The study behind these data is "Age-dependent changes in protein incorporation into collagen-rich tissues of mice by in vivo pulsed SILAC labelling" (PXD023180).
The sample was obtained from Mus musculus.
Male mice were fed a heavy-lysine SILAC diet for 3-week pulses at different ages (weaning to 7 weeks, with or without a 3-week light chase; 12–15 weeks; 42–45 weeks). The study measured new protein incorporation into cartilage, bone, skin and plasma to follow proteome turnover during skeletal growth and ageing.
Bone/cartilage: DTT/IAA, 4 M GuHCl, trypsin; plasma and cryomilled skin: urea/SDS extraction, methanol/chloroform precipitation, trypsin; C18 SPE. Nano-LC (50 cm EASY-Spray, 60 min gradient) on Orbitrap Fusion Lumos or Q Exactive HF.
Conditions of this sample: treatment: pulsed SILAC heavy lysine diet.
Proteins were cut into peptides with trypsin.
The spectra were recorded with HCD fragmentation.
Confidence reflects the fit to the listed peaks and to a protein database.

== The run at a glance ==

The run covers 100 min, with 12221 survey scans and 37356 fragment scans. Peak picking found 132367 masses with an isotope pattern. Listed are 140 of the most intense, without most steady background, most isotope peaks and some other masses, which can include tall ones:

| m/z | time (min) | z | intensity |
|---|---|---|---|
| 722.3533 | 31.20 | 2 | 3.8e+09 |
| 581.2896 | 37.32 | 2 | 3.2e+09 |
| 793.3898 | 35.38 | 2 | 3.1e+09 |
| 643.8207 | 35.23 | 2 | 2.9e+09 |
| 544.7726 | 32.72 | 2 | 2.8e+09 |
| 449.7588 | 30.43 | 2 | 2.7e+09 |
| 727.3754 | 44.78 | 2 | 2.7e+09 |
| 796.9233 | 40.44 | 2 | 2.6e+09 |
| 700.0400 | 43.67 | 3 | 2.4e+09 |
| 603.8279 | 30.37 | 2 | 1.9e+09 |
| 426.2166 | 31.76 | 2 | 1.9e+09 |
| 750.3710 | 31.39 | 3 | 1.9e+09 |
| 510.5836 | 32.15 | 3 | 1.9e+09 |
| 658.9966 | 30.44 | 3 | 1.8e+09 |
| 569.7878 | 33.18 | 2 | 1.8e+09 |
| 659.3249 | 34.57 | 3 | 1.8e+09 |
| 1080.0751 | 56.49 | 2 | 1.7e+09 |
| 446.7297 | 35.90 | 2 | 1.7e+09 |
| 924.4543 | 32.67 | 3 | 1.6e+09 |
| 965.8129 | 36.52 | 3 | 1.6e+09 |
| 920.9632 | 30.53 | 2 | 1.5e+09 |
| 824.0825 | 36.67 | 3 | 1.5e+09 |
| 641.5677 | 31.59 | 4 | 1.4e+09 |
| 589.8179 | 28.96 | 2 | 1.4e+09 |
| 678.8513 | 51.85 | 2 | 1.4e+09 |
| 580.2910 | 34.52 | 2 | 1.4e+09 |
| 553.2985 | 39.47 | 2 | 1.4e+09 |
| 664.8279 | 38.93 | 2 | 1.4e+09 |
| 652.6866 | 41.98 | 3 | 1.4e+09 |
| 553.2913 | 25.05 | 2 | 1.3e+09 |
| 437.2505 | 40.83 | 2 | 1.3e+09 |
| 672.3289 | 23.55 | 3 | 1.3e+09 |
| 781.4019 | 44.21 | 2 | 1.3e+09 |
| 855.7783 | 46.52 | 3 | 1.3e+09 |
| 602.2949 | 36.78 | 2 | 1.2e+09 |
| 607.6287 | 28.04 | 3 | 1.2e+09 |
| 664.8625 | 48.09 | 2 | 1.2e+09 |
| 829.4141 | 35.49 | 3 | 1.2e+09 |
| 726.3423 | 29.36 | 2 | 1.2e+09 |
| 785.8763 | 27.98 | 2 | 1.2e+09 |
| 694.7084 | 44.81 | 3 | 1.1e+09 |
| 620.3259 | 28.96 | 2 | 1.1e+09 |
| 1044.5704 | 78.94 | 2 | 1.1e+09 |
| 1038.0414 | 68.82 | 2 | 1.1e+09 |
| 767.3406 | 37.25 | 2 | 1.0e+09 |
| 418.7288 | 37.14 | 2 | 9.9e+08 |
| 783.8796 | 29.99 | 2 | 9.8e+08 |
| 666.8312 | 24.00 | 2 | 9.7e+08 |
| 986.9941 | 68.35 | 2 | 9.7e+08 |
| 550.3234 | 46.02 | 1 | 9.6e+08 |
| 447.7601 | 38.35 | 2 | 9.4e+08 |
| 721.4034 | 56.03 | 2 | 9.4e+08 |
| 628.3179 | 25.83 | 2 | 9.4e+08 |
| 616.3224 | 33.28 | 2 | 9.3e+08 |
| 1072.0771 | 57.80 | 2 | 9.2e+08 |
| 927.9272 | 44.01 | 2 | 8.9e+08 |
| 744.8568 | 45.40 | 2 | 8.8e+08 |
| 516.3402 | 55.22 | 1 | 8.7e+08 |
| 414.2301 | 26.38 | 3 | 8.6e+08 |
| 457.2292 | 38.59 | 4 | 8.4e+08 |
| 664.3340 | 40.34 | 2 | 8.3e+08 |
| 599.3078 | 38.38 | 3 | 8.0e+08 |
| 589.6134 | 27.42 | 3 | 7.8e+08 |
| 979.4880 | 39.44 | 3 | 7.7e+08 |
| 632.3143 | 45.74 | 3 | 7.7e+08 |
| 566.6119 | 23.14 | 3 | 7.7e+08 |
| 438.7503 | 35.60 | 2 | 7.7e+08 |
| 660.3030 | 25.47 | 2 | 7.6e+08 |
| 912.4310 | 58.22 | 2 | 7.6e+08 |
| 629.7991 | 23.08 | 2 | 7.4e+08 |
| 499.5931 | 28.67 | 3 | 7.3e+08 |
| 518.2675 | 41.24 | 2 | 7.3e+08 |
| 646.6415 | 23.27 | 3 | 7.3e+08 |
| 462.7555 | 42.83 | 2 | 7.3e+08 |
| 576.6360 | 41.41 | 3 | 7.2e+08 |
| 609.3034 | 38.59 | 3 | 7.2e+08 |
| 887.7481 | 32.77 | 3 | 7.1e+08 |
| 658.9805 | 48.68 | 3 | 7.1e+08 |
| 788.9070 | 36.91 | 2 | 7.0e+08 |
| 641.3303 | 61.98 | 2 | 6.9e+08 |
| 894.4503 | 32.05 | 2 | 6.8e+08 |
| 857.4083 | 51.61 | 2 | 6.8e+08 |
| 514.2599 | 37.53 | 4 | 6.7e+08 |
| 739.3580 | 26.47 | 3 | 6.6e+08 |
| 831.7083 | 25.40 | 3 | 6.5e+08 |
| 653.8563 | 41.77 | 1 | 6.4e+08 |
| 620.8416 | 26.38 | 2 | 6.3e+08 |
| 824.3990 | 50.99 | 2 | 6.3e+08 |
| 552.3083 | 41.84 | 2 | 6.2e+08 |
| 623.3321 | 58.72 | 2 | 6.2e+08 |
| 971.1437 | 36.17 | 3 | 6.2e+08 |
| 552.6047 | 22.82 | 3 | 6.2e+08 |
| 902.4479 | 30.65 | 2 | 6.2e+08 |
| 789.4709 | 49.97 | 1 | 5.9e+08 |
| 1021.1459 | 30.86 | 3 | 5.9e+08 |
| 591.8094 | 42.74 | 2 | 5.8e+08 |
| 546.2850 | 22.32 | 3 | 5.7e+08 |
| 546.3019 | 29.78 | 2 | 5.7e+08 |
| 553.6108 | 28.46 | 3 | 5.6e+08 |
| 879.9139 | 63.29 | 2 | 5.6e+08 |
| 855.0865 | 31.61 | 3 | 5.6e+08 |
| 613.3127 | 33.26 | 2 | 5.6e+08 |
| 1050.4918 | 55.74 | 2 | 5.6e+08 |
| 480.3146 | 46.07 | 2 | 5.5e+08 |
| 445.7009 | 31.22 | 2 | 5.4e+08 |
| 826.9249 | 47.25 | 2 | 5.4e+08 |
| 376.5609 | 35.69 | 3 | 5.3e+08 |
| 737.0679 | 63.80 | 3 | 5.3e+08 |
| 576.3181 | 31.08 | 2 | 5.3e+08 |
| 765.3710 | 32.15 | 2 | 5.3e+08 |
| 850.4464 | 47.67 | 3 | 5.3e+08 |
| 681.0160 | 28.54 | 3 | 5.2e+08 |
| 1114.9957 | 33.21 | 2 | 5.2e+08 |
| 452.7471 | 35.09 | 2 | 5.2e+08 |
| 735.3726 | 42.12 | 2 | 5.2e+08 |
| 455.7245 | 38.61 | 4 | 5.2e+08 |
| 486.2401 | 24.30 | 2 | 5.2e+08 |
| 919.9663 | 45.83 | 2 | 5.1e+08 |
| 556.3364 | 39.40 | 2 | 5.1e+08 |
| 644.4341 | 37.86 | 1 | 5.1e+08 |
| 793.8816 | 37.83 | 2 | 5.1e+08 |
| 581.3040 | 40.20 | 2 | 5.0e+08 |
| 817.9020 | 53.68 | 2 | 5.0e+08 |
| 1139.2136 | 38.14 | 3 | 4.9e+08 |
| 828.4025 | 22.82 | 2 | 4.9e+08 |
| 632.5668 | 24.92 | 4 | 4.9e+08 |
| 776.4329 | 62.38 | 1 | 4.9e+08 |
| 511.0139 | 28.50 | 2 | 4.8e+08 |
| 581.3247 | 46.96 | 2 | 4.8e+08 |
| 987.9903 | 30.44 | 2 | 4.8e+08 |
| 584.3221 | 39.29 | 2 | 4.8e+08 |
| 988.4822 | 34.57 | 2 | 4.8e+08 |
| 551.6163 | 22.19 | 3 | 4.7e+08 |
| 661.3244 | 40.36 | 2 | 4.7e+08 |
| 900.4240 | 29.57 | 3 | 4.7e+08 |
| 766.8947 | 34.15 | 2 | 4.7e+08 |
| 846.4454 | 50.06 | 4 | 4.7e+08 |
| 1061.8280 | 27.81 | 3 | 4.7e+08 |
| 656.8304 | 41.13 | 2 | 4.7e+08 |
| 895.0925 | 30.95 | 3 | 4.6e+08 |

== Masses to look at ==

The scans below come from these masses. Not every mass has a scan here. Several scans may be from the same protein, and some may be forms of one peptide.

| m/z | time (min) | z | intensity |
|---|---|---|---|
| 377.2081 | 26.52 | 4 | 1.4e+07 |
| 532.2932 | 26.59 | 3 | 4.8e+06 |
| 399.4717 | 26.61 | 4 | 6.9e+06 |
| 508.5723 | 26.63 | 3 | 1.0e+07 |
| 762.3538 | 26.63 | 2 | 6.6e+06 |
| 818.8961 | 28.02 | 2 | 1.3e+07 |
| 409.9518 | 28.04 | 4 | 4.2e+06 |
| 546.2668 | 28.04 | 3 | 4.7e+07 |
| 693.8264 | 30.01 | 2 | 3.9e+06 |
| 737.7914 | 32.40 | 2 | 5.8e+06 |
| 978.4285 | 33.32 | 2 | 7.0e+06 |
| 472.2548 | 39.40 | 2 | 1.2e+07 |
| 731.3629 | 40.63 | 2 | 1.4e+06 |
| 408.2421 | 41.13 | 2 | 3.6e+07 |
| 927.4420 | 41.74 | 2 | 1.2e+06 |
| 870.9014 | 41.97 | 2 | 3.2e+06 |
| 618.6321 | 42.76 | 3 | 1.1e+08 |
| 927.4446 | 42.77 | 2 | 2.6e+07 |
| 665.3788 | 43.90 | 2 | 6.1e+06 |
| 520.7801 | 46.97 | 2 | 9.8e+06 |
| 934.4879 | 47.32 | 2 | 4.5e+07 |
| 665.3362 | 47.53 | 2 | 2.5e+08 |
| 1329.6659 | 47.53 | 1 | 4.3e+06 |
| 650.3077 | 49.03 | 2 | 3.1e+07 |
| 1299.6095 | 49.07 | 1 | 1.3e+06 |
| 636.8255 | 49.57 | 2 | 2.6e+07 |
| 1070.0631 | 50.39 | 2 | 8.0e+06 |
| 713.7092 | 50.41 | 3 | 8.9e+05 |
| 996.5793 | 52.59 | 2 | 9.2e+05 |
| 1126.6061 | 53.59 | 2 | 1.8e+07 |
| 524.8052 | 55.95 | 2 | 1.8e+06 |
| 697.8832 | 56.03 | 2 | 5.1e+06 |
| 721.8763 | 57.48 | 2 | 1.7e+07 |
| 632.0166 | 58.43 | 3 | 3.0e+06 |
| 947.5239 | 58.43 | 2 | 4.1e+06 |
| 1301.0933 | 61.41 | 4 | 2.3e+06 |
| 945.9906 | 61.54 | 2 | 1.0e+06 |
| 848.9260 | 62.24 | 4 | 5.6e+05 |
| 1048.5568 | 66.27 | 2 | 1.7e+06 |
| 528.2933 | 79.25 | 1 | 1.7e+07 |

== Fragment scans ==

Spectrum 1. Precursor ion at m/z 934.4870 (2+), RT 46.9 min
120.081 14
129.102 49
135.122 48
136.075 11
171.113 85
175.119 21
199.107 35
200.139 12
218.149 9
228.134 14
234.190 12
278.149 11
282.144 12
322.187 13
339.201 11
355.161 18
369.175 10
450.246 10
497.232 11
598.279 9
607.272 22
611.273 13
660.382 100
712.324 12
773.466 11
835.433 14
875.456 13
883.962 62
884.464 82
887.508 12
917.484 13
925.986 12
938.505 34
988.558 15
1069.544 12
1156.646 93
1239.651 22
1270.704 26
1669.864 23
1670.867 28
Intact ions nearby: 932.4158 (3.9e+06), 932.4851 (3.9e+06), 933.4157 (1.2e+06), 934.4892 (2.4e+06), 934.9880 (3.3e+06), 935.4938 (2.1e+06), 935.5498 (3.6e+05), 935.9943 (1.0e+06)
Fragment ions:
175.119  y1 +R
322.187  y2 +F
450.246  y3 +Q
660.382  y5 +PL
773.466  y6 +I
887.508  y7 +N
988.558  y8 +T
1156.646  y10 +PA
1669.864  y15
835.433  y15++
883.962  y16++ +P
199.107  b2 +TP
598.279  b6
712.324  b7 +N
875.456  y16-NH3++
278.149  b3-H2O
171.113  a2
200.139  internal-NI-CO
228.134  internal-NI
282.144  internal-PPS
339.201  internal-PLQ
369.175  internal-PPSS
497.232  internal-PPSSQ
611.273  internal-PPSSQN
120.081  F immonium
884.464  y16++ isotope
1670.867  y15 isotope
Sequence: TPPSSQNPATNIPLQFR
Probability: 0.99
Protein: Neutrophilic granule protein (Ngp, O08692)

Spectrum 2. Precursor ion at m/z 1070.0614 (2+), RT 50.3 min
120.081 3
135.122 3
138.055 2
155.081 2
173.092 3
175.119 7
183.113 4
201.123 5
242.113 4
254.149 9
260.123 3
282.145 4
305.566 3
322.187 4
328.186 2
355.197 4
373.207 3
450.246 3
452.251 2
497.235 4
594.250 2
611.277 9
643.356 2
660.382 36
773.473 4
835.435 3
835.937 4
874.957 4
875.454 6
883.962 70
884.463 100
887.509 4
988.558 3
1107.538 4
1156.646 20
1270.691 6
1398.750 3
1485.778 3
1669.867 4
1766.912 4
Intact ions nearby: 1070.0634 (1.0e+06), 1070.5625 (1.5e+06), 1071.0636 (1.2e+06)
Compared with scan 1, this peptide measures about 271.15 Da heavier. Recurring here: that scan's y5, y6, y7, y8, y10, y15, y15++ and y16++.
Fragment ions:
175.119  y1 +R
322.187  y2 +F
450.246  y3 +Q
660.382  y5 +PL
773.473  y6 +I
887.509  y7 +N
988.558  y8 +T
1156.646  y10 +PA
1270.691  y11 +N
1398.750  y12 +Q
1485.778  y13 +S
1669.867  y15 +PS
835.435  y15++
1766.912  y16 +P
883.962  y16++
201.123  b2 +LS
373.207  b4 +AT
643.356  y5-NH3
874.957  y16-H2O++
875.454  y16-NH3++
183.113  b2-H2O
254.149  b3-H2O
355.197  b4-H2O
452.251  b5-H2O
155.081  internal-AT-H2O
173.092  internal-AT
242.113  internal-SAT-H2O
260.123  internal-SAT
282.145  internal-PPS
497.235  internal-PPSSQ
611.277  internal-PPSSQN
120.081  F immonium
835.937  y15++ isotope
884.463  y16++ isotope
Sequence: LSATPPSSQNPATNIPLQFR
Probability: 0.99
Protein: Neutrophilic granule protein (Ngp, O08692)

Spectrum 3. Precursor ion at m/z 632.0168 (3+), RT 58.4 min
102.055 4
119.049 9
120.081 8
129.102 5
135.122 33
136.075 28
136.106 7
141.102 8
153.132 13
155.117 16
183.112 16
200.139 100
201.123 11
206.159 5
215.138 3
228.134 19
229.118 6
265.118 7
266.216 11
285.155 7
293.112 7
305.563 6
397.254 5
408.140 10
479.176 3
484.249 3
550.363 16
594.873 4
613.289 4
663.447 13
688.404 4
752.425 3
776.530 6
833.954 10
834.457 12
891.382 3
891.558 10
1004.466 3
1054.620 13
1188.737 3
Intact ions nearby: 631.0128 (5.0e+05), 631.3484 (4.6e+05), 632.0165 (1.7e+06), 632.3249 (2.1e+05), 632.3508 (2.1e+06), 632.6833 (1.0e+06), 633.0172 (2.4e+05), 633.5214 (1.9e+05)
Fragment ions:
153.132  y1 +K[Label:13C(6)]
266.216  y2 +L
550.363  y5 +GNI
663.447  y6 +I
776.530  y7 +I
891.558  y8 +D
1054.620  y9 +Y
1188.737  y10 +K[Label:13C(6)]
594.873  y10++
752.425  y13++ +EDA
833.954  y14++ +Y
228.134  b2 +NI
135.122  y1-H2O
136.106  y1-NH3
200.139  a2
201.123  internal-DI-CO
206.159  internal-AK[Label:13C(6)]
229.118  internal-DI
265.118  internal-YE-CO
285.155  internal-IGN
293.112  internal-YE
408.140  internal-YED
479.176  internal-YEDA
484.249  internal-DAK[Label:13C(6)]Y
102.055  E immonium
136.075  Y immonium
834.457  y14++ isotope
Sequence: NIYEDAK[Label:13C(6)]YDIIGNILK[Label:13C(6)]
Probability: 0.99
Protein: Neutrophilic granule protein (Ngp, O08692)

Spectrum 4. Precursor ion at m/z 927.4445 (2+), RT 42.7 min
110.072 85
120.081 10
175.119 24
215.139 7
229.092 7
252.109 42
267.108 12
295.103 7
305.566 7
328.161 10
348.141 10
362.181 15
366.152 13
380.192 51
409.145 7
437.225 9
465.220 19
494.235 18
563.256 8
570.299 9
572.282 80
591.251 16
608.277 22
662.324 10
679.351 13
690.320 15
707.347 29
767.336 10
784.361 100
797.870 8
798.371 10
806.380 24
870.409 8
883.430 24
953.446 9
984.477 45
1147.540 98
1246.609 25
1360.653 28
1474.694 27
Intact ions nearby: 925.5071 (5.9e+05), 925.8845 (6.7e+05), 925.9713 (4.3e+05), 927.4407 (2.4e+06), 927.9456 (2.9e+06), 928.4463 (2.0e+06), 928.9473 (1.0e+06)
Fragment ions:
175.119  y1 +R
572.282  y4 +SYF
784.361  y6 +PD
883.430  y7 +V
984.477  y8 +T
1147.540  y9 +Y
1246.609  y10 +V
1360.653  y11 +N
1474.694  y12 +N
806.380  y13++ +H
380.192  b3 +LEH
494.235  b4 +N
608.277  b5 +N
707.347  b6 +V
870.409  b7 +Y
767.336  y6-NH3
797.870  y13-NH3++
362.181  b3-H2O
591.251  b5-NH3
690.320  b6-NH3
953.446  b8-H2O
215.139  a2
679.351  a6
229.092  internal-NN
252.109  internal-HN
267.108  internal-EH
328.161  internal-NNV
366.152  internal-HNN
465.220  internal-HNNV
110.072  H immonium
120.081  F immonium
798.371  y13-NH3++ isotope
Sequence: LEHNNVYTVPDSYFR
Probability: 0.99
Protein: Fibromodulin (Fmod, P50608)

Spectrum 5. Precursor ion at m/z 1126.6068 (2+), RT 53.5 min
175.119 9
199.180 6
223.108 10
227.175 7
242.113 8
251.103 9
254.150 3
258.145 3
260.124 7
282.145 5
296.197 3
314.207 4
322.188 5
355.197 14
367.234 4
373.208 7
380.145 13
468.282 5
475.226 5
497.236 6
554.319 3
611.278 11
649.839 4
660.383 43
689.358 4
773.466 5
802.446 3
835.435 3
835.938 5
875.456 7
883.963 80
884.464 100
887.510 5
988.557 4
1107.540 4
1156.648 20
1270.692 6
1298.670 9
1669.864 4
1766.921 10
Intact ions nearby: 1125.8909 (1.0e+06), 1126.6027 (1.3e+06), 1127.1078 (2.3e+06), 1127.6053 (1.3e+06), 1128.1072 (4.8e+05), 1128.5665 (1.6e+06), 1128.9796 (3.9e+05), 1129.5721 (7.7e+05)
Against scan 2, the neutral mass is about 113.09 Da heavier. The peaks in common include that scan's y7, y8, y10, y11, y15, y15++, y16 and y16++. Shifted by that mass: that scan's b2 to 314.207 (b3 here).
Fragment ions:
175.119  y1 +R
322.188  y2 +F
660.383  y5 +PLQ
773.466  y6 +I
887.510  y7 +N
988.557  y8 +T
1156.648  y10 +PA
1270.692  y11 +N
1669.864  y15
835.435  y15++
1766.921  y16 +P
883.963  y16++
227.175  b2 +LL
314.207  b3 +S
875.456  y16-NH3++
296.197  b3-H2O
367.234  b4-H2O
468.282  b5-H2O
199.180  a2
242.113  internal-SAT-H2O
260.124  internal-SAT
282.145  internal-PPS
373.208  internal-LSAT
497.236  internal-PPSSQ
611.278  internal-PPSSQN
835.938  y15++ isotope
884.464  y16++ isotope
Sequence: LLSATPPSSQNPATNIPLQFR
Probability: 0.99
Protein: Neutrophilic granule protein (Ngp, O08692)

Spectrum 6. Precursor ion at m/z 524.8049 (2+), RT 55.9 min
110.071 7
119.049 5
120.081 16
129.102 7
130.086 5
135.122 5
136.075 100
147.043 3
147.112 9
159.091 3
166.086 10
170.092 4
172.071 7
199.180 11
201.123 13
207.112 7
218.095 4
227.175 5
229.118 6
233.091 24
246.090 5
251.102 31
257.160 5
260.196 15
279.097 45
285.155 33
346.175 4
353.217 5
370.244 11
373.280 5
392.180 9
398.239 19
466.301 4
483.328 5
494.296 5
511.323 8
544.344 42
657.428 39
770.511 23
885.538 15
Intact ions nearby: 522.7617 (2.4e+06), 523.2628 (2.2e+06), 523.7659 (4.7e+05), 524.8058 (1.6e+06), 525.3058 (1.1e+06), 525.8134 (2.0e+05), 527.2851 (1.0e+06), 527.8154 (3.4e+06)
Fragment ions:
147.112  y1 +K
260.196  y2 +L
373.280  y3 +I
544.344  y5 +GN
657.428  y6 +I
770.511  y7 +I
885.538  y8 +D
279.097  b2 +YD
392.180  b3 +I
129.102  y1-H2O
130.086  y1-NH3
251.102  a2
172.071  internal-GN
199.180  internal-II-CO
201.123  internal-DI-CO
227.175  internal-II
229.118  internal-DI
285.155  internal-IGN
398.239  internal-IIGN
136.075  Y immonium
Sequence: YDIIGNILK
Probability: 0.99
Protein: Neutrophilic granule protein (Ngp, O08692)

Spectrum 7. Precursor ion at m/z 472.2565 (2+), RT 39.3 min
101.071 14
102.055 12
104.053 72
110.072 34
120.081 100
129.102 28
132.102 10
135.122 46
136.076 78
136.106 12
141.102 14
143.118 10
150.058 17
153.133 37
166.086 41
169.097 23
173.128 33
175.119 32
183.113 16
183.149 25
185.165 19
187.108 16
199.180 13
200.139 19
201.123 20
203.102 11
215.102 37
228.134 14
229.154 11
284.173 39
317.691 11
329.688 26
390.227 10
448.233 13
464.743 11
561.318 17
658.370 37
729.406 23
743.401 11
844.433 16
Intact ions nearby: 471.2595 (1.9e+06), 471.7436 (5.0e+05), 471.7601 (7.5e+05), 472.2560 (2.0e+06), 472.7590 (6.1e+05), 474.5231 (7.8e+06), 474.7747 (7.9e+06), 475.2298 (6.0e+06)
Fragment ions:
175.119  y1 +R
448.233  y3 +C[Carbamidomethyl]L
561.318  y4 +L
658.370  y5 +P
329.688  y5++
729.406  y6 +A
844.433  y7 +D
215.102  b2 +VD
187.108  a2
Sequence: VDAPLC[Carbamidomethyl]LR
Probability: 0.99
Protein: Fibromodulin (Fmod, P50608)

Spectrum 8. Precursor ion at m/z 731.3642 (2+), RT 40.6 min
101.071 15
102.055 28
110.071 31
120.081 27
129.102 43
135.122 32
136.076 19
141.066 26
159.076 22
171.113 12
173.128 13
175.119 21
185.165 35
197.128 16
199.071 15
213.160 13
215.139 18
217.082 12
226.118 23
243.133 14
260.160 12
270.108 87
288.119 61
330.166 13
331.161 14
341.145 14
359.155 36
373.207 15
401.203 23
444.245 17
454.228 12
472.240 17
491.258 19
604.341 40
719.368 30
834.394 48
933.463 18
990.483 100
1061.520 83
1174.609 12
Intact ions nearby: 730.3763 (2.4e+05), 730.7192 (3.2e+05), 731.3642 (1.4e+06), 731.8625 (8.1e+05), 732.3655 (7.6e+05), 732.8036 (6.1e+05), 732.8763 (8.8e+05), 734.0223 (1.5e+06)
Fragment ions:
175.119  y1 +R
491.258  y5
604.341  y6 +L
719.368  y7 +D
834.394  y8 +D
933.463  y9 +V
990.483  y10 +G
1061.520  y11 +A
1174.609  y12 +I
159.076  b2 +AS
288.119  b3 +E
401.203  b4 +I
472.240  b5 +A
141.066  b2-H2O
270.108  b3-H2O
454.228  b5-H2O
373.207  a4
444.245  a5
171.113  internal-LG
199.071  internal-SE-H2O
215.139  internal-EI-CO
217.082  internal-SE
243.133  internal-EI
330.166  internal-SEI
102.055  E immonium
Sequence: ASEIAGVDDLGTTGR
Probability: 0.99
Protein: NADH-ubiquinone oxidoreductase 75 kDa subunit, mitochondrial (Ndufs1, Q91VD9)

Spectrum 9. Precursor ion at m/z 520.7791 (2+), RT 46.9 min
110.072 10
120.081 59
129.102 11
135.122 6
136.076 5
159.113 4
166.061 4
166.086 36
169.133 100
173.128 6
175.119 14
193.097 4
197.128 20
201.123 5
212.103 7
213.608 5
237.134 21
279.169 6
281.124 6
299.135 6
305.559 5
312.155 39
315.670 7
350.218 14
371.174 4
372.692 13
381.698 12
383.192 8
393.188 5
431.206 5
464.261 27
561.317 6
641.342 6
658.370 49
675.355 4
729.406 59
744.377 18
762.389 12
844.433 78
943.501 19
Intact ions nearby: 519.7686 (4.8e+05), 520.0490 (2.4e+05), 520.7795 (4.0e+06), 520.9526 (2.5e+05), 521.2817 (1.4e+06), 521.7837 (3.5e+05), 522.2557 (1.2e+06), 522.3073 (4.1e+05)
Relative to scan 7, this peptide measures about 97.05 Da heavier. Shared peaks include scan 7's y1, y4, y5, y6 and y7. Shifted by that mass: that scan's b2 to 312.155 (b3 here).
Fragment ions:
175.119  y1 +R
561.317  y4 +LC[Carbamidomethyl]L
658.370  y5 +P
729.406  y6 +A
844.433  y7 +D
943.501  y8 +V
197.128  b2 +PV
312.155  b3 +D
383.192  b4 +A
431.206  y3-NH3
641.342  y5-NH3
169.133  a2
371.174  internal-PLC[Carbamidomethyl]
Sequence: PVDAPLC[Carbamidomethyl]LR
Probability: 0.99
Protein: Fibromodulin (Fmod, P50608)

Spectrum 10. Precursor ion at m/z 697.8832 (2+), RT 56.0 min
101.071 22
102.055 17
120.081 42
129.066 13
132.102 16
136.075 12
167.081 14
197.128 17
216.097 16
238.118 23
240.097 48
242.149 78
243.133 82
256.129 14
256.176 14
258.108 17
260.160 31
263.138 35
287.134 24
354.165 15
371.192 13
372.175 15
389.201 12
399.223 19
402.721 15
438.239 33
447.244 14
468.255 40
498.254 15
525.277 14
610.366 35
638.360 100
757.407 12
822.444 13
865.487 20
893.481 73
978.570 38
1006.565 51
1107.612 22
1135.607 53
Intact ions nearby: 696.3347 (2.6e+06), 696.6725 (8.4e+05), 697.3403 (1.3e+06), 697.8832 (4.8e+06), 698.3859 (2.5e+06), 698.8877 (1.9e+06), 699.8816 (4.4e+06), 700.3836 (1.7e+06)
Fragment ions:
132.102  y1 +L
260.160  y2 +Q
389.201  y3 +E
757.407  y7
256.176  b2 +RV
468.255  b4 +PD
525.277  b5 +G
638.360  b6 +L
822.444  b8 +PS
893.481  b9 +A
447.244  b9++
1006.565  b10 +L
1135.607  b11 +E
242.149  y2-H2O
243.133  y2-NH3
371.192  y3-H2O
372.175  y3-NH3
402.721  b8-H2O++
438.239  b9-H2O++
610.366  a6
865.487  a9
978.570  a10
1107.612  a11
197.128  internal-VP
238.118  internal-PSA-H2O
240.097  internal-EQ-H2O
256.129  internal-PSA
258.108  internal-EQ
498.254  internal-PSALE
101.071  Q immonium
102.055  E immonium
Sequence: RVPDGLPSALEQL
Probability: 0.99
Protein: Fibromodulin (Fmod, P50608)

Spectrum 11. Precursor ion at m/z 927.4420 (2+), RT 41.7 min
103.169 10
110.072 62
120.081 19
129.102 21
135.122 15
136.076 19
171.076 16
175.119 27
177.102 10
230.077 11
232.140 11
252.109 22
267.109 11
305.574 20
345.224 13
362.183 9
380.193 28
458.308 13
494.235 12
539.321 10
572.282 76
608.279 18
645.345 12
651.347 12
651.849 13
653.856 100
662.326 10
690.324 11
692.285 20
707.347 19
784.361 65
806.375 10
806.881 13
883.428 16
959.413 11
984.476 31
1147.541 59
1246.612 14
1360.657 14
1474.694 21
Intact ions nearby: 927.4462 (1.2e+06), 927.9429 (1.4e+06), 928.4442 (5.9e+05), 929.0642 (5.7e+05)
Same precursor as scan 4. Shared peaks include scan 4's y6, y7, y8, y9, y10, y11, y12 and y13++.
Fragment ions:
175.119  y1 +R
572.282  y4 +SYF
784.361  y6 +PD
883.428  y7 +V
984.476  y8 +T
1147.541  y9 +Y
1246.612  y10 +V
1360.657  y11 +N
1474.694  y12 +N
806.375  y13++ +H
380.193  b3 +LEH
494.235  b4 +N
608.279  b5 +N
707.347  b6 +V
362.183  b3-H2O
690.324  b6-NH3
252.109  internal-HN
267.109  internal-EH
110.072  H immonium
120.081  F immonium
136.076  Y immonium
806.881  y13++ isotope
Sequence: LEHNNVYTVPDSYFR
Probability: 0.99
Protein: Fibromodulin (Fmod, P50608)

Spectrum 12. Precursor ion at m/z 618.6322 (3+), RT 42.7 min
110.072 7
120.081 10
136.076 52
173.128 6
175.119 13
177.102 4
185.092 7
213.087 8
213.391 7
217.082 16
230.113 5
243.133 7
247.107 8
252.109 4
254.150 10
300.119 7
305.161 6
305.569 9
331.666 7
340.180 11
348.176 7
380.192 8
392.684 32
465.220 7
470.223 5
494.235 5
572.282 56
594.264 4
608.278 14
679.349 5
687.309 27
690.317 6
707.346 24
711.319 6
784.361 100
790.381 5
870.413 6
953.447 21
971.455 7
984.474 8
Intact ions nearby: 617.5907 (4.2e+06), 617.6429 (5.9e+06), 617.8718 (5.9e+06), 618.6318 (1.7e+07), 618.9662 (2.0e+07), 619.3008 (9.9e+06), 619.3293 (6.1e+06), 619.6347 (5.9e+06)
Same neutral mass as scan 4, at another charge and at about the same time. The peaks in common include that scan's b4, b5, b6, b7, y1, y4, y6 and y8.
Fragment ions:
175.119  y1 +R
572.282  y4 +SYF
687.309  y5 +D
784.361  y6 +P
392.684  y6++
984.474  y8 +TV
243.133  b2 +LE
380.192  b3 +H
494.235  b4 +N
608.278  b5 +N
707.346  b6 +V
870.413  b7 +Y
971.455  b8 +T
305.161  y2-NH3
690.317  b6-NH3
953.447  b8-H2O
679.349  a6
185.092  internal-PD-CO
213.087  internal-PD
252.109  internal-HN
300.119  internal-PDS
465.220  internal-HNNV
110.072  H immonium
120.081  F immonium
136.076  Y immonium
Sequence: LEHNNVYTVPDSYFR
Probability: 0.99
Protein: Fibromodulin (Fmod, P50608)

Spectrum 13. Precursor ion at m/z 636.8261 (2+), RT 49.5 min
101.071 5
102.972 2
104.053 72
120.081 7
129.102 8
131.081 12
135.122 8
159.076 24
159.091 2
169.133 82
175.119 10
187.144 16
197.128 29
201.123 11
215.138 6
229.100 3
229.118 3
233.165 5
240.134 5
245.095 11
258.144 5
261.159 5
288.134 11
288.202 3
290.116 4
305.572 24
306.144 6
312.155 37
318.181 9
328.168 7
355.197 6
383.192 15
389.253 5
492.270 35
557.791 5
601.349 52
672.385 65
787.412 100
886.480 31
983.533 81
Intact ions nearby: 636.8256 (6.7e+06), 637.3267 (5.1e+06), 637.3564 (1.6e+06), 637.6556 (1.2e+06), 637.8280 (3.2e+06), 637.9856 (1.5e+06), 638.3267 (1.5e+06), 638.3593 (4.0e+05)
Fragment ions:
175.119  y1 +R
288.202  y2 +L
601.349  y5 +PLC
672.385  y6 +A
787.412  y7 +D
886.480  y8 +V
983.533  y9 +P
492.270  y9++
557.791  y10++ +M
159.076  b2 +SA
290.116  b3 +M
131.081  a2
169.133  internal-PV-CO
197.128  internal-PV
229.100  internal-MP
312.155  internal-PVD
328.168  internal-MPV
383.192  internal-PVDA
104.053  M immonium
Sequence: SAMPVDAPLCLR
Probability: 0.99
Protein: Fibromodulin (Fmod, P50608)

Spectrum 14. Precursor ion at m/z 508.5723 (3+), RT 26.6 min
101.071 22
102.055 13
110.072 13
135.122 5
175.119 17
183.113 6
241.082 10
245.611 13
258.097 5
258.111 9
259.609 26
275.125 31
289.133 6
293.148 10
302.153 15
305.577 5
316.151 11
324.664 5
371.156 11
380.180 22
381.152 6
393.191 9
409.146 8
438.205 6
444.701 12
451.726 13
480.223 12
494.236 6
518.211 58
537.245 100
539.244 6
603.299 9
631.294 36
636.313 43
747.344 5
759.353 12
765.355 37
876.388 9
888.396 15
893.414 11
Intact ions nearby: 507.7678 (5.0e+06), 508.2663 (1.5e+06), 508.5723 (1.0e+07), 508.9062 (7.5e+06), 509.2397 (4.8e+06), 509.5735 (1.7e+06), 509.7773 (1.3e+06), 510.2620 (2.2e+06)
Fragment ions:
175.119  y1 +R
393.191  y3 +SM
480.223  y4 +S
537.245  y5 +G
636.313  y6 +V
765.355  y7 +E
893.414  y8 +Q
275.125  b2 +HH
518.211  b4 +NE
259.609  b4++
631.294  b5 +I
316.151  b5++
759.353  b6 +Q
380.180  b6++
888.396  b7 +E
444.701  b7++
494.236  b8++ +V
289.133  y2-NH3
747.344  y7-H2O
876.388  y8-NH3
438.205  y8-H2O++
371.156  b3-H2O
603.299  a5
381.152  internal-HNE
101.071  Q immonium
102.055  E immonium
110.072  H immonium
Sequence: HHNEIQEVGSSMR
Probability: 0.99
Protein: Fibromodulin (Fmod, P50608)

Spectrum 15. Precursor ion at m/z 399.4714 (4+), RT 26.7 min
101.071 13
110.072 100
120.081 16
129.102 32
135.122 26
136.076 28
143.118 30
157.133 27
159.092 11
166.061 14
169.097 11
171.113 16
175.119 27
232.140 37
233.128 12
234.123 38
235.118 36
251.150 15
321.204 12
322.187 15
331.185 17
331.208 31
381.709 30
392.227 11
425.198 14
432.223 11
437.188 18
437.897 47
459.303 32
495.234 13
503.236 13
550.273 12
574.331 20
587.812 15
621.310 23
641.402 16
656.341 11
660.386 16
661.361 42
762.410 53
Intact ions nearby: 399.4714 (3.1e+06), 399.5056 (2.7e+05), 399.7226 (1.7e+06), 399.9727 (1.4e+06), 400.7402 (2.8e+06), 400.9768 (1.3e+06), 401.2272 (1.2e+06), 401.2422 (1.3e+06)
Fragment ions:
175.119  y1 +R
232.140  y2 +G
331.208  y3 +V
459.303  y4 +K
574.331  y5 +D
661.361  y6 +S
331.185  y6++
762.410  y7 +T
381.709  y7++
587.812  y11++
656.341  y12++ +H
437.897  y12+++
171.113  b2 +VA
143.118  a2
251.150  internal-LH
322.187  internal-ALH
437.188  internal-HGNQ
101.071  Q immonium
110.072  H immonium
Sequence: VALHGNQITSDKVGR
Probability: 0.99
Protein: Fibromodulin (Fmod, P50608)

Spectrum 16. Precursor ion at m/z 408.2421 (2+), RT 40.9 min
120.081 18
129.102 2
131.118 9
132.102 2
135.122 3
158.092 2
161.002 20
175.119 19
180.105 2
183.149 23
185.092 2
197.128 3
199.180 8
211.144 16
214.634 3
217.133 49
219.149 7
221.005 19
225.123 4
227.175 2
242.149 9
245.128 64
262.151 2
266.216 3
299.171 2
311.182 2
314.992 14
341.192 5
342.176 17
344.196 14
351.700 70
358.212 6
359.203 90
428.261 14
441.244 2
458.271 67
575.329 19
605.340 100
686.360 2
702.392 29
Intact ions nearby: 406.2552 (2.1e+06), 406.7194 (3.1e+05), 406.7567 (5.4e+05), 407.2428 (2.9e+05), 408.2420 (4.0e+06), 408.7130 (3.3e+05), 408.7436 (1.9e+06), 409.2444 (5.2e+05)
Fragment ions:
175.119  y1 +R
262.151  y2 +S
359.203  y3 +P
458.271  y4 +V
605.340  y5 +F
702.392  y6 +P
351.700  y6++
211.144  b2 +LP
358.212  b3 +F
158.092  y1-NH3
341.192  y3-H2O
342.176  y3-NH3
441.244  y4-NH3
183.149  a2
185.092  internal-PS
197.128  internal-VP
217.133  internal-PF-CO
245.128  internal-PF
344.196  internal-PFV
120.081  F immonium
Sequence: LPFVPSR
Probability: 0.99
Protein: Fibromodulin (Fmod, P50608)

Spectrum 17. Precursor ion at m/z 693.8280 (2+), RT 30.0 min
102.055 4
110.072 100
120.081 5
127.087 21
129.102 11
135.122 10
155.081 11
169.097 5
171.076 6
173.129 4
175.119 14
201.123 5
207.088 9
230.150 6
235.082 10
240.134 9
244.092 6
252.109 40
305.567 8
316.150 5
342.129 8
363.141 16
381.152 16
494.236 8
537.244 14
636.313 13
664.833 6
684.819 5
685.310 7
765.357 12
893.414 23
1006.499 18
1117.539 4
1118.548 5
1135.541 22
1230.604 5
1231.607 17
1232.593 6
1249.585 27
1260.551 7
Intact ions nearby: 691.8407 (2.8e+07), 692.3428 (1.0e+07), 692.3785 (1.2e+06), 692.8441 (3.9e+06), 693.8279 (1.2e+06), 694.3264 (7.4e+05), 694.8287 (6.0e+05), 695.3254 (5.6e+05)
Relative to scan 14, this peptide measures about 137.05 Da lighter. Recurring here: scan 14's y1, y5, y6, y7 and y8. Shifted by that mass: scan 14's b4 to 381.152 (b3 here), b5 to 494.236 (b4 here).
Fragment ions:
175.119  y1 +R
537.244  y5
636.313  y6 +V
765.357  y7 +E
893.414  y8 +Q
1006.499  y9 +I
1135.541  y10 +E
1249.585  y11 +N
252.109  b2 +HN
381.152  b3 +E
494.236  b4 +I
1117.539  y10-H2O
235.082  b2-NH3
363.141  b3-H2O
684.819  prec-H2O++
685.310  prec-NH3++
244.092  internal-NE
102.055  E immonium
110.072  H immonium
1118.548  y10-H2O isotope
Sequence: HNEIQEVGSSMR
Probability: 0.99
Protein: Fibromodulin (Fmod, P50608)

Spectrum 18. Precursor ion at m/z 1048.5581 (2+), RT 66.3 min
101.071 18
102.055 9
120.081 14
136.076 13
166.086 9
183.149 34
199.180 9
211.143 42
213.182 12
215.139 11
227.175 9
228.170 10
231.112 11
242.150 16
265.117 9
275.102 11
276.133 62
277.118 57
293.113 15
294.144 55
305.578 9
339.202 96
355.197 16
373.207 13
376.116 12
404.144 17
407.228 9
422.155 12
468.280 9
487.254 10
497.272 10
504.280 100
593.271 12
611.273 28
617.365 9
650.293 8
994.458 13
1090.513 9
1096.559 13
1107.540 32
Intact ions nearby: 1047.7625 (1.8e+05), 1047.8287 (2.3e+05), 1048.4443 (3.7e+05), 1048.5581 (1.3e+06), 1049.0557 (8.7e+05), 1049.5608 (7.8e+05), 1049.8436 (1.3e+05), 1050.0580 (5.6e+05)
Compared with scan 5, the neutral mass is about 156.10 Da lighter. The peaks in common include scan 5's b2. Moved by the same mass: scan 5's y2 to 166.086 (y1 here), y5 to 504.280 (y4 here), y6 to 617.365 (y5 here).
Fragment ions:
166.086  y1 +F
294.144  y2 +Q
407.228  y3 +L
504.280  y4 +P
617.365  y5 +I
227.175  b2 +LL
1096.559  b11
276.133  y2-H2O
277.118  y2-NH3
487.254  y4-NH3
468.280  b5-H2O
199.180  a2
339.202  internal-PLQ
373.207  internal-LSAT
497.272  internal-PATNI
611.273  internal-PPSSQN
101.071  Q immonium
120.081  F immonium
Sequence: LLSATPPSSQNPATNIPLQF
Probability: 0.90
Protein: Neutrophilic granule protein (Ngp, O08692)

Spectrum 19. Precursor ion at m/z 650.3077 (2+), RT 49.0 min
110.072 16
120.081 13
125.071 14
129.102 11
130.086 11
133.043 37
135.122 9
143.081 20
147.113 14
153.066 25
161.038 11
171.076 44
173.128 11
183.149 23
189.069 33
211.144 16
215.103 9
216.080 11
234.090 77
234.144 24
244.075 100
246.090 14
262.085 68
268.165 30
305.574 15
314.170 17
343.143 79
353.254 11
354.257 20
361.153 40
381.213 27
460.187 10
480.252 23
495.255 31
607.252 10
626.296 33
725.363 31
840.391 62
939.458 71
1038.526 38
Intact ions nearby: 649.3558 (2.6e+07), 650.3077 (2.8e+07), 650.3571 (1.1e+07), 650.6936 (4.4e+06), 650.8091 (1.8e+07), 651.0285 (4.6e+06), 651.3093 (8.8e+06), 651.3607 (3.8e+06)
Fragment ions:
147.113  y1 +K
234.144  y2 +S
381.213  y3 +F
495.255  y4 +N
626.296  y5 +M
725.363  y6 +V
840.391  y7 +D
939.458  y8 +V
1038.526  y9 +V
262.085  b2 +C[Carbamidomethyl]T
361.153  b3 +V
129.102  y1-H2O
130.086  y1-NH3
244.075  b2-H2O
343.143  b3-H2O
133.043  a1
234.090  a2
215.103  internal-VD
246.090  internal-MN
314.170  internal-VVD
460.187  internal-DVMN
120.081  F immonium
Sequence: C[Carbamidomethyl]TVVDVMNFSK
Probability: 0.99
Protein: Fibromodulin (Fmod, P50608)

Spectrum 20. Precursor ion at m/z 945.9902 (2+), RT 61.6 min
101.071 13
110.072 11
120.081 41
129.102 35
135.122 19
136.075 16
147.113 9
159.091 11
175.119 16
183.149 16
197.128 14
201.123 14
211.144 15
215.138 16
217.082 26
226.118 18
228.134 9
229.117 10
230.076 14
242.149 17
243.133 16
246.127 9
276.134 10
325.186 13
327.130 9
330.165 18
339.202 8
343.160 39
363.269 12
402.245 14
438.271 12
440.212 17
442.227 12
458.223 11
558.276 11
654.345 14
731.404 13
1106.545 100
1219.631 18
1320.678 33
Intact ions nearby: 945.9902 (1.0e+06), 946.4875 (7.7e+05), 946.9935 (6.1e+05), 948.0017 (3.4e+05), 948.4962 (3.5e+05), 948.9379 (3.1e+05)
Fragment ions:
175.119  y1 +R
402.245  y3 +QV
731.404  y6 +TLD
1106.545  y9 +PYD
1219.631  y10 +L
1320.678  y11 +T
217.082  b2 +SE
330.165  b3 +I
458.223  b5 +AG
440.212  b5-H2O
654.345  b7-H2O
183.149  internal-LP-CO
197.128  internal-IT-H2O
201.123  internal-LD-CO
211.144  internal-LP
215.138  internal-IT
228.134  internal-QV
229.117  internal-LD
242.149  internal-IAG
243.133  internal-EI
343.160  internal-DQV
101.071  Q immonium
136.075  Y immonium
Sequence: SEIAGITLPYDTLDQVR
Probability: 0.99
Protein: NADH-ubiquinone oxidoreductase 75 kDa subunit, mitochondrial (Ndufs1, Q91VD9)

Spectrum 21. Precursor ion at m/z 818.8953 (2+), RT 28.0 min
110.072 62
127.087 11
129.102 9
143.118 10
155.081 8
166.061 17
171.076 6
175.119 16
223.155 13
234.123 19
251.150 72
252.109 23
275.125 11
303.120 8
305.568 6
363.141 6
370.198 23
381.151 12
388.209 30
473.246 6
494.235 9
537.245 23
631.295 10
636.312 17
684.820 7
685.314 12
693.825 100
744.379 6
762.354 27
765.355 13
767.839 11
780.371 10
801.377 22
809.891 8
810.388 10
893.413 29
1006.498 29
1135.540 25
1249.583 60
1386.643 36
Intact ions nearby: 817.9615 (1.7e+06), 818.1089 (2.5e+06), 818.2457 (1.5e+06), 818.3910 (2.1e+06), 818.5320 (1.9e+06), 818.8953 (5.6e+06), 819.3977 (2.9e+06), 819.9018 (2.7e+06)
Relative to scan 14, this peptide measures about 113.08 Da heavier. The peaks in common include scan 14's y1, y5, y6, y7 and y8. Moved by the same mass: scan 14's b2 to 388.209 (b3 here), b4 to 631.295 (b5 here), b5 to 744.379 (b6 here).
Fragment ions:
175.119  y1 +R
537.245  y5
636.312  y6 +V
765.355  y7 +E
893.413  y8 +Q
1006.498  y9 +I
1135.540  y10 +E
1249.583  y11 +N
1386.643  y12 +H
693.825  y12++
762.354  y13++ +H
251.150  b2 +LH
388.209  b3 +H
631.295  b5 +NE
744.379  b6 +I
684.820  y12-H2O++
685.314  y12-NH3++
370.198  b3-H2O
223.155  a2
809.891  prec-H2O++
810.388  prec-NH3++
252.109  internal-HN
275.125  internal-HH
363.141  internal-HNE-H2O
381.151  internal-HNE
494.235  internal-HNEI
110.072  H immonium
Sequence: LHHNEIQEVGSSMR
Probability: 0.99
Protein: Fibromodulin (Fmod, P50608)

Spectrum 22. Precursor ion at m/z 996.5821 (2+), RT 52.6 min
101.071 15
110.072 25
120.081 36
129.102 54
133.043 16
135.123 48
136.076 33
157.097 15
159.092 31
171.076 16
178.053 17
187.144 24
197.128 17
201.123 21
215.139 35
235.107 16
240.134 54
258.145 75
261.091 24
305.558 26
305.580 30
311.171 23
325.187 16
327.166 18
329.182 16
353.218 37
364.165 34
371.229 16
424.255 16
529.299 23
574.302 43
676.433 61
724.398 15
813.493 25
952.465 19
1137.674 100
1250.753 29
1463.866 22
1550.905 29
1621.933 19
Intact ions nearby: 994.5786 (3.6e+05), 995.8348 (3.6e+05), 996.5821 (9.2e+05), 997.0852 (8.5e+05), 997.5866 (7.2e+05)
Fragment ions:
676.433  y6
813.493  y7 +H
1137.674  y10 +PNI
1250.753  y11 +L
1463.866  y14 +GGV
1550.905  y15 +S
1621.933  y16 +A
157.097  b2 +GV
258.145  b3 +T
371.229  b4 +I
529.299  b6 +AS
135.123  y1-H2O
240.134  b3-H2O
353.218  b4-H2O
424.255  b5-H2O
724.398  b9-H2O
129.102  a2
187.144  internal-TI-CO
197.128  internal-TI-H2O
201.123  internal-VT
215.139  internal-TI
325.187  internal-LPN
329.182  internal-IASG
110.072  H immonium
Sequence: GVTIASGGVLPNIHPELLAK[Label:13C(6)]
Probability: 0.90
Protein: Core histone macro-H2A.1 (Macroh2a1, Q9QZQ8)

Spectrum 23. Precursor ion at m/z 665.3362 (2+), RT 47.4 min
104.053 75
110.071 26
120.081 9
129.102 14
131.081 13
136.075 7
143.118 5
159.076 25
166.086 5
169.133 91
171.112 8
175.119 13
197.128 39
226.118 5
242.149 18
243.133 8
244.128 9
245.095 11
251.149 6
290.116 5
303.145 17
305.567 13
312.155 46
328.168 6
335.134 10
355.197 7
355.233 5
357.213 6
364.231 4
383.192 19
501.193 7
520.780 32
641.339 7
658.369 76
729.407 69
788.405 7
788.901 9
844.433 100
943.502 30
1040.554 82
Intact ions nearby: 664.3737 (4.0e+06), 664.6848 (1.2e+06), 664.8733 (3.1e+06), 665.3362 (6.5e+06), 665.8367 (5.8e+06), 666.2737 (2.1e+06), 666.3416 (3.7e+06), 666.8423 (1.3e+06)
Against scan 13, this peptide measures about 57.02 Da heavier. Shared peaks include scan 13's b2, b3 and y1. Shifted by that mass: scan 13's y5 to 658.369, y6 to 729.407, y7 to 844.433, y8 to 943.502, y9 to 1040.554.
Fragment ions:
175.119  y1 +R
658.369  y5
729.407  y6 +A
844.433  y7 +D
943.502  y8 +V
1040.554  y9 +P
520.780  y9++
159.076  b2 +SA
290.116  b3 +M
641.339  y5-NH3
131.081  a2
169.133  internal-PV-CO
197.128  internal-PV
312.155  internal-PVD
328.168  internal-MPV
383.192  internal-PVDA
104.053  M immonium
Sequence: SAMPVDAPLC[Carbamidomethyl]LR
Probability: 0.99
Protein: Fibromodulin (Fmod, P50608)

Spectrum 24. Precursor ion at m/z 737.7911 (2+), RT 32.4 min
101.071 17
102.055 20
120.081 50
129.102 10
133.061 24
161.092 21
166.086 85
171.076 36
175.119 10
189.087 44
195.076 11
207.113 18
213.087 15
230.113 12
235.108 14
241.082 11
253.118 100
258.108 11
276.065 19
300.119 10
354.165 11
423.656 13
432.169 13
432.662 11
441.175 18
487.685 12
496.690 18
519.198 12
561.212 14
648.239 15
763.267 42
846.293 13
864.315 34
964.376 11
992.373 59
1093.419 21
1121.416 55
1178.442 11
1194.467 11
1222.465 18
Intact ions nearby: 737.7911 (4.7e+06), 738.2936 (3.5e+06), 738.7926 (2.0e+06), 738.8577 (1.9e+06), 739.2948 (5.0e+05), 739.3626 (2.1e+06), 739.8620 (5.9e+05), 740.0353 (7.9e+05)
Fragment ions:
166.086  y1 +F
253.118  y2 +S
354.165  y3 +T
276.065  b2 +DC[Carbamidomethyl]
519.198  b4 +SR
648.239  b5 +E
763.267  b6 +D
864.315  b7 +T
432.662  b7++
992.373  b8 +Q
496.690  b8++
1121.416  b9 +E
561.212  b9++
1222.465  b10 +T
235.108  y2-H2O
423.656  b7-H2O++
487.685  b8-H2O++
964.376  a8
1093.419  a9
1194.467  a10
161.092  internal-TS-CO
171.076  internal-TS-H2O
189.087  internal-TS
230.113  internal-TQ
258.108  internal-QE
101.071  Q immonium
102.055  E immonium
120.081  F immonium
Sequence: DC[Carbamidomethyl]SREDTQETSF
Probability: 0.99
Protein: Neutrophilic granule protein (Ngp, O08692)

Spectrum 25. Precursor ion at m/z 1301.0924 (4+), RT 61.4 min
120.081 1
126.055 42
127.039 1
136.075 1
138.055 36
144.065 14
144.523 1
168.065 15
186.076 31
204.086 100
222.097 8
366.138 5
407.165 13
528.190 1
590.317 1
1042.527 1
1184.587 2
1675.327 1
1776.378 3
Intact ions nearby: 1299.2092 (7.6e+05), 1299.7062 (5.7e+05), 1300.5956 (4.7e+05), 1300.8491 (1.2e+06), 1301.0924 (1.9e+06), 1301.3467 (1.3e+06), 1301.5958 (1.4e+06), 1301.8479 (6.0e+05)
Fragment ions: -
Sequence: no peptide assigned

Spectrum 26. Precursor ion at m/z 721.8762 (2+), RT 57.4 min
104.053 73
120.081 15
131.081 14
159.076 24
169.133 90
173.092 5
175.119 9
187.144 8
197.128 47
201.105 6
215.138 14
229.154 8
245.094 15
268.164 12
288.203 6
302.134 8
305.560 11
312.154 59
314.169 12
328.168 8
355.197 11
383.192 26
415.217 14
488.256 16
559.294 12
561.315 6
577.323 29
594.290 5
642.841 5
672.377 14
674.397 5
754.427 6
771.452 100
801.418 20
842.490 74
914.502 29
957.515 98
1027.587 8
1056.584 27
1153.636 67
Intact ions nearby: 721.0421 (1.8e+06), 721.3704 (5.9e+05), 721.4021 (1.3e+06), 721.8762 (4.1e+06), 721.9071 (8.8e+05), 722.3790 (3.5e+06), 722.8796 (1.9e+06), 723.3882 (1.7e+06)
Relative to scan 23, this peptide measures about 113.08 Da heavier. Recurring here: scan 23's b2. Shifted by that mass: scan 23's y1 to 288.203 (y2 here), y5 to 771.452 (y6 here), y6 to 842.490 (y7 here), y7 to 957.515 (y8 here), y8 to 1056.584 (y9 here).
Fragment ions:
288.203  y2 +RL
561.315  y4 +C[Carbamidomethyl]L
674.397  y5 +L
771.452  y6 +P
842.490  y7 +A
957.515  y8 +D
1056.584  y9 +V
1153.636  y10 +P
577.323  y10++
642.841  y11++ +M
159.076  b2 +SA
754.427  y6-NH3
131.081  a2
169.133  internal-PV-CO
197.128  internal-PV
312.154  internal-PVD
328.168  internal-MPV
383.192  internal-PVDA
104.053  M immonium
Sequence: SAMPVDAPLC[Carbamidomethyl]LRL
Probability: 0.99
Protein: Fibromodulin (Fmod, P50608)

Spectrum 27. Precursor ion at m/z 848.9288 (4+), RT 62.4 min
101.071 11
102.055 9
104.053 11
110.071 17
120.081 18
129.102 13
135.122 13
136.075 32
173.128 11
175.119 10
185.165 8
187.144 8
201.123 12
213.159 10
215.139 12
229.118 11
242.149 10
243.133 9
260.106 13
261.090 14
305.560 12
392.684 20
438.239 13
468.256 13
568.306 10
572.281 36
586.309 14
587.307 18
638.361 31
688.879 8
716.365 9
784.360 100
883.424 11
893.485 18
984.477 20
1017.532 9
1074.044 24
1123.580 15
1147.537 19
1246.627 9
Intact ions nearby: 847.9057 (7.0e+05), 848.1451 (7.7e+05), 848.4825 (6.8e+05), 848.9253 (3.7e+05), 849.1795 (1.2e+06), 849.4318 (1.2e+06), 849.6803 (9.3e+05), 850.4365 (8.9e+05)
Relative to scan 12, this peptide measures about 1538.81 Da heavier. Recurring here: scan 12's y1, y4, y6, y6++ and y8.
Fragment ions:
175.119  y1 +R
572.281  y4 +SYF
784.360  y6 +PD
392.684  y6++
883.424  y7 +V
984.477  y8 +T
1147.537  y9 +Y
468.256  b4
638.361  b6 +GL
893.485  b9 +PSA
568.306  b11++ +LE
688.879  b13++ +QL
1074.044  b19++
716.365  b19+++
1123.580  b20++ +V
120.081  b2-NH3++
438.239  b9-H2O++
173.128  internal-TV-CO
201.123  internal-TV
215.139  internal-LE-CO
242.149  internal-QL
243.133  internal-LE
101.071  Q immonium
102.055  E immonium
110.071  H immonium
136.075  Y immonium
Sequence: RVPDGLPSALEQLYLEHNNVYTVPDSYFR
Probability: 0.90
Protein: Fibromodulin (Fmod, P50608)

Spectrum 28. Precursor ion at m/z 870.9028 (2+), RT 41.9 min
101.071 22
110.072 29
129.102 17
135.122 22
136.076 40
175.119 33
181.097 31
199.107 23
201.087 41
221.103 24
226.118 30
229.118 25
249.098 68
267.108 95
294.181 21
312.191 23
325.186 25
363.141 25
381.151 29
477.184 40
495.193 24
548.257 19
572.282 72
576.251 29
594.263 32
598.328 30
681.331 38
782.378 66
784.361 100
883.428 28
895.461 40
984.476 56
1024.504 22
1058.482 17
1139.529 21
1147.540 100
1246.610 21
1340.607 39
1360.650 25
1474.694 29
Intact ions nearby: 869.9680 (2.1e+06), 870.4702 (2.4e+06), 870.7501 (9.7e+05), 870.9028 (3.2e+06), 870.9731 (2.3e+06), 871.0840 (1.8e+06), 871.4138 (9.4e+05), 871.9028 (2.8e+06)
Against scan 11, the neutral mass is about 113.08 Da lighter. Recurring here: that scan's y4, y6, y7, y8, y9, y10, y11 and y12. Moved by the same mass: scan 11's b3 to 267.108 (b2 here), b4 to 381.151 (b3 here), b5 to 495.193 (b4 here), b6 to 594.263 (b5 here).
Fragment ions:
175.119  y1 +R
572.282  y4 +SYF
784.361  y6 +PD
883.428  y7 +V
984.476  y8 +T
1147.540  y9 +Y
1246.610  y10 +V
1360.650  y11 +N
1474.694  y12 +N
267.108  b2 +EH
381.151  b3 +N
495.193  b4 +N
594.263  b5 +V
249.098  b2-H2O
363.141  b3-H2O
477.184  b4-H2O
576.251  b5-H2O
110.072  H immonium
136.076  Y immonium
Sequence: EHNNVYTVPDSYFR
Probability: 0.99
Protein: Fibromodulin (Fmod, P50608)

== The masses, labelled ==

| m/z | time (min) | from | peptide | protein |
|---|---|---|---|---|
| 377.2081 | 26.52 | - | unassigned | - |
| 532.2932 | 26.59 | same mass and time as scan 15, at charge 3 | VALHGNQITSDKVGR | Fmod |
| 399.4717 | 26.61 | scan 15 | VALHGNQITSDKVGR | Fmod |
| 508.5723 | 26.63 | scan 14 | HHNEIQEVGSSMR | Fmod |
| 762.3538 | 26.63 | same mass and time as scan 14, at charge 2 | HHNEIQEVGSSMR | Fmod |
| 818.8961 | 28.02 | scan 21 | LHHNEIQEVGSSMR | Fmod |
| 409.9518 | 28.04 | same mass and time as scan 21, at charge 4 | LHHNEIQEVGSSMR | Fmod |
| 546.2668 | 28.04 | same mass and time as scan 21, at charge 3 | LHHNEIQEVGSSMR | Fmod |
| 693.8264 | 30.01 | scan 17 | HNEIQEVGSSMR | Fmod |
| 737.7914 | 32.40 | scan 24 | DC[Carbamidomethyl]SREDTQETSF | Ngp |
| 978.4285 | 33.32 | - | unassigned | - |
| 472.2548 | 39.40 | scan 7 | VDAPLC[Carbamidomethyl]LR | Fmod |
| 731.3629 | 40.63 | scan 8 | ASEIAGVDDLGTTGR | Ndufs1 |
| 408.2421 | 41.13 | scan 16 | LPFVPSR | Fmod |
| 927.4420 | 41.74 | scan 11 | LEHNNVYTVPDSYFR | Fmod |
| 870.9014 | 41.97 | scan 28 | EHNNVYTVPDSYFR | Fmod |
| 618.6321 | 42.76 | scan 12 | LEHNNVYTVPDSYFR | Fmod |
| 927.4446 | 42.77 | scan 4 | LEHNNVYTVPDSYFR | Fmod |
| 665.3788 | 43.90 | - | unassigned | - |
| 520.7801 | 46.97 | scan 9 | PVDAPLC[Carbamidomethyl]LR | Fmod |
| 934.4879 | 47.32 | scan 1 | TPPSSQNPATNIPLQFR | Ngp |
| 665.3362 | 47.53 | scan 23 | SAMPVDAPLC[Carbamidomethyl]LR | Fmod |
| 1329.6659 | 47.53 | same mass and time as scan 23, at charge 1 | SAMPVDAPLC[Carbamidomethyl]LR | Fmod |
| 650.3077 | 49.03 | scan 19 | C[Carbamidomethyl]TVVDVMNFSK | Fmod |
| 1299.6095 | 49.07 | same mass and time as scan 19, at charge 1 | C[Carbamidomethyl]TVVDVMNFSK | Fmod |
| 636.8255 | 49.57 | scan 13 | SAMPVDAPLCLR | Fmod |
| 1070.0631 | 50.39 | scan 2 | LSATPPSSQNPATNIPLQFR | Ngp |
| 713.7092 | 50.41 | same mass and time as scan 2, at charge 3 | LSATPPSSQNPATNIPLQFR | Ngp |
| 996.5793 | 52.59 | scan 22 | GVTIASGGVLPNIHPELLAK[Label:13C(6)] | Macroh2a1 |
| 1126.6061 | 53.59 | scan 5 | LLSATPPSSQNPATNIPLQFR | Ngp |
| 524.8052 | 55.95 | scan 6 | YDIIGNILK | Ngp |
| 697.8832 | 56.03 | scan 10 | RVPDGLPSALEQL | Fmod |
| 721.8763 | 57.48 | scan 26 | SAMPVDAPLC[Carbamidomethyl]LRL | Fmod |
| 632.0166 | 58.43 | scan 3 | NIYEDAK[Label:13C(6)]YDIIGNILK[Label:13C(6)] | Ngp |
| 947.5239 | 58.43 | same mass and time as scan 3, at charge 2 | NIYEDAK[Label:13C(6)]YDIIGNILK[Label:13C(6)] | Ngp |
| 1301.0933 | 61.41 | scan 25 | unassigned | - |
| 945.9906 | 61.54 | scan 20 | SEIAGITLPYDTLDQVR | Ndufs1 |
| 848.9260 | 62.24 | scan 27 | RVPDGLPSALEQLYLEHNNVYTVPDSYFR | Fmod |
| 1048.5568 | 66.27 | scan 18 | LLSATPPSSQNPATNIPLQF | Ngp |
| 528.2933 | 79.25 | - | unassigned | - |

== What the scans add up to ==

- Scans 1, 2, 3, 5, 6, 18 and 24: 7 peptides of Neutrophilic granule protein (Ngp, O08692). These scans cover residues 50-70, 118-129 and 150-165 of its 167 residues.
- Scans 4, 7, 9, 10, 11, 12, 13, 14, 15, 16, 17, 19, 21, 23, 26, 27 and 28: 14 peptides of Fibromodulin (Fmod, P50608). These scans cover residues 100-106, 134-148, 207-220, 237-265, 334-344 and 358-370 of its 376 residues.
- Scans 8 and 20: 2 peptides of NADH-ubiquinone oxidoreductase 75 kDa subunit, mitochondrial (Ndufs1, Q91VD9). These scans cover residues 186-200 and 627-643 of its 727 residues.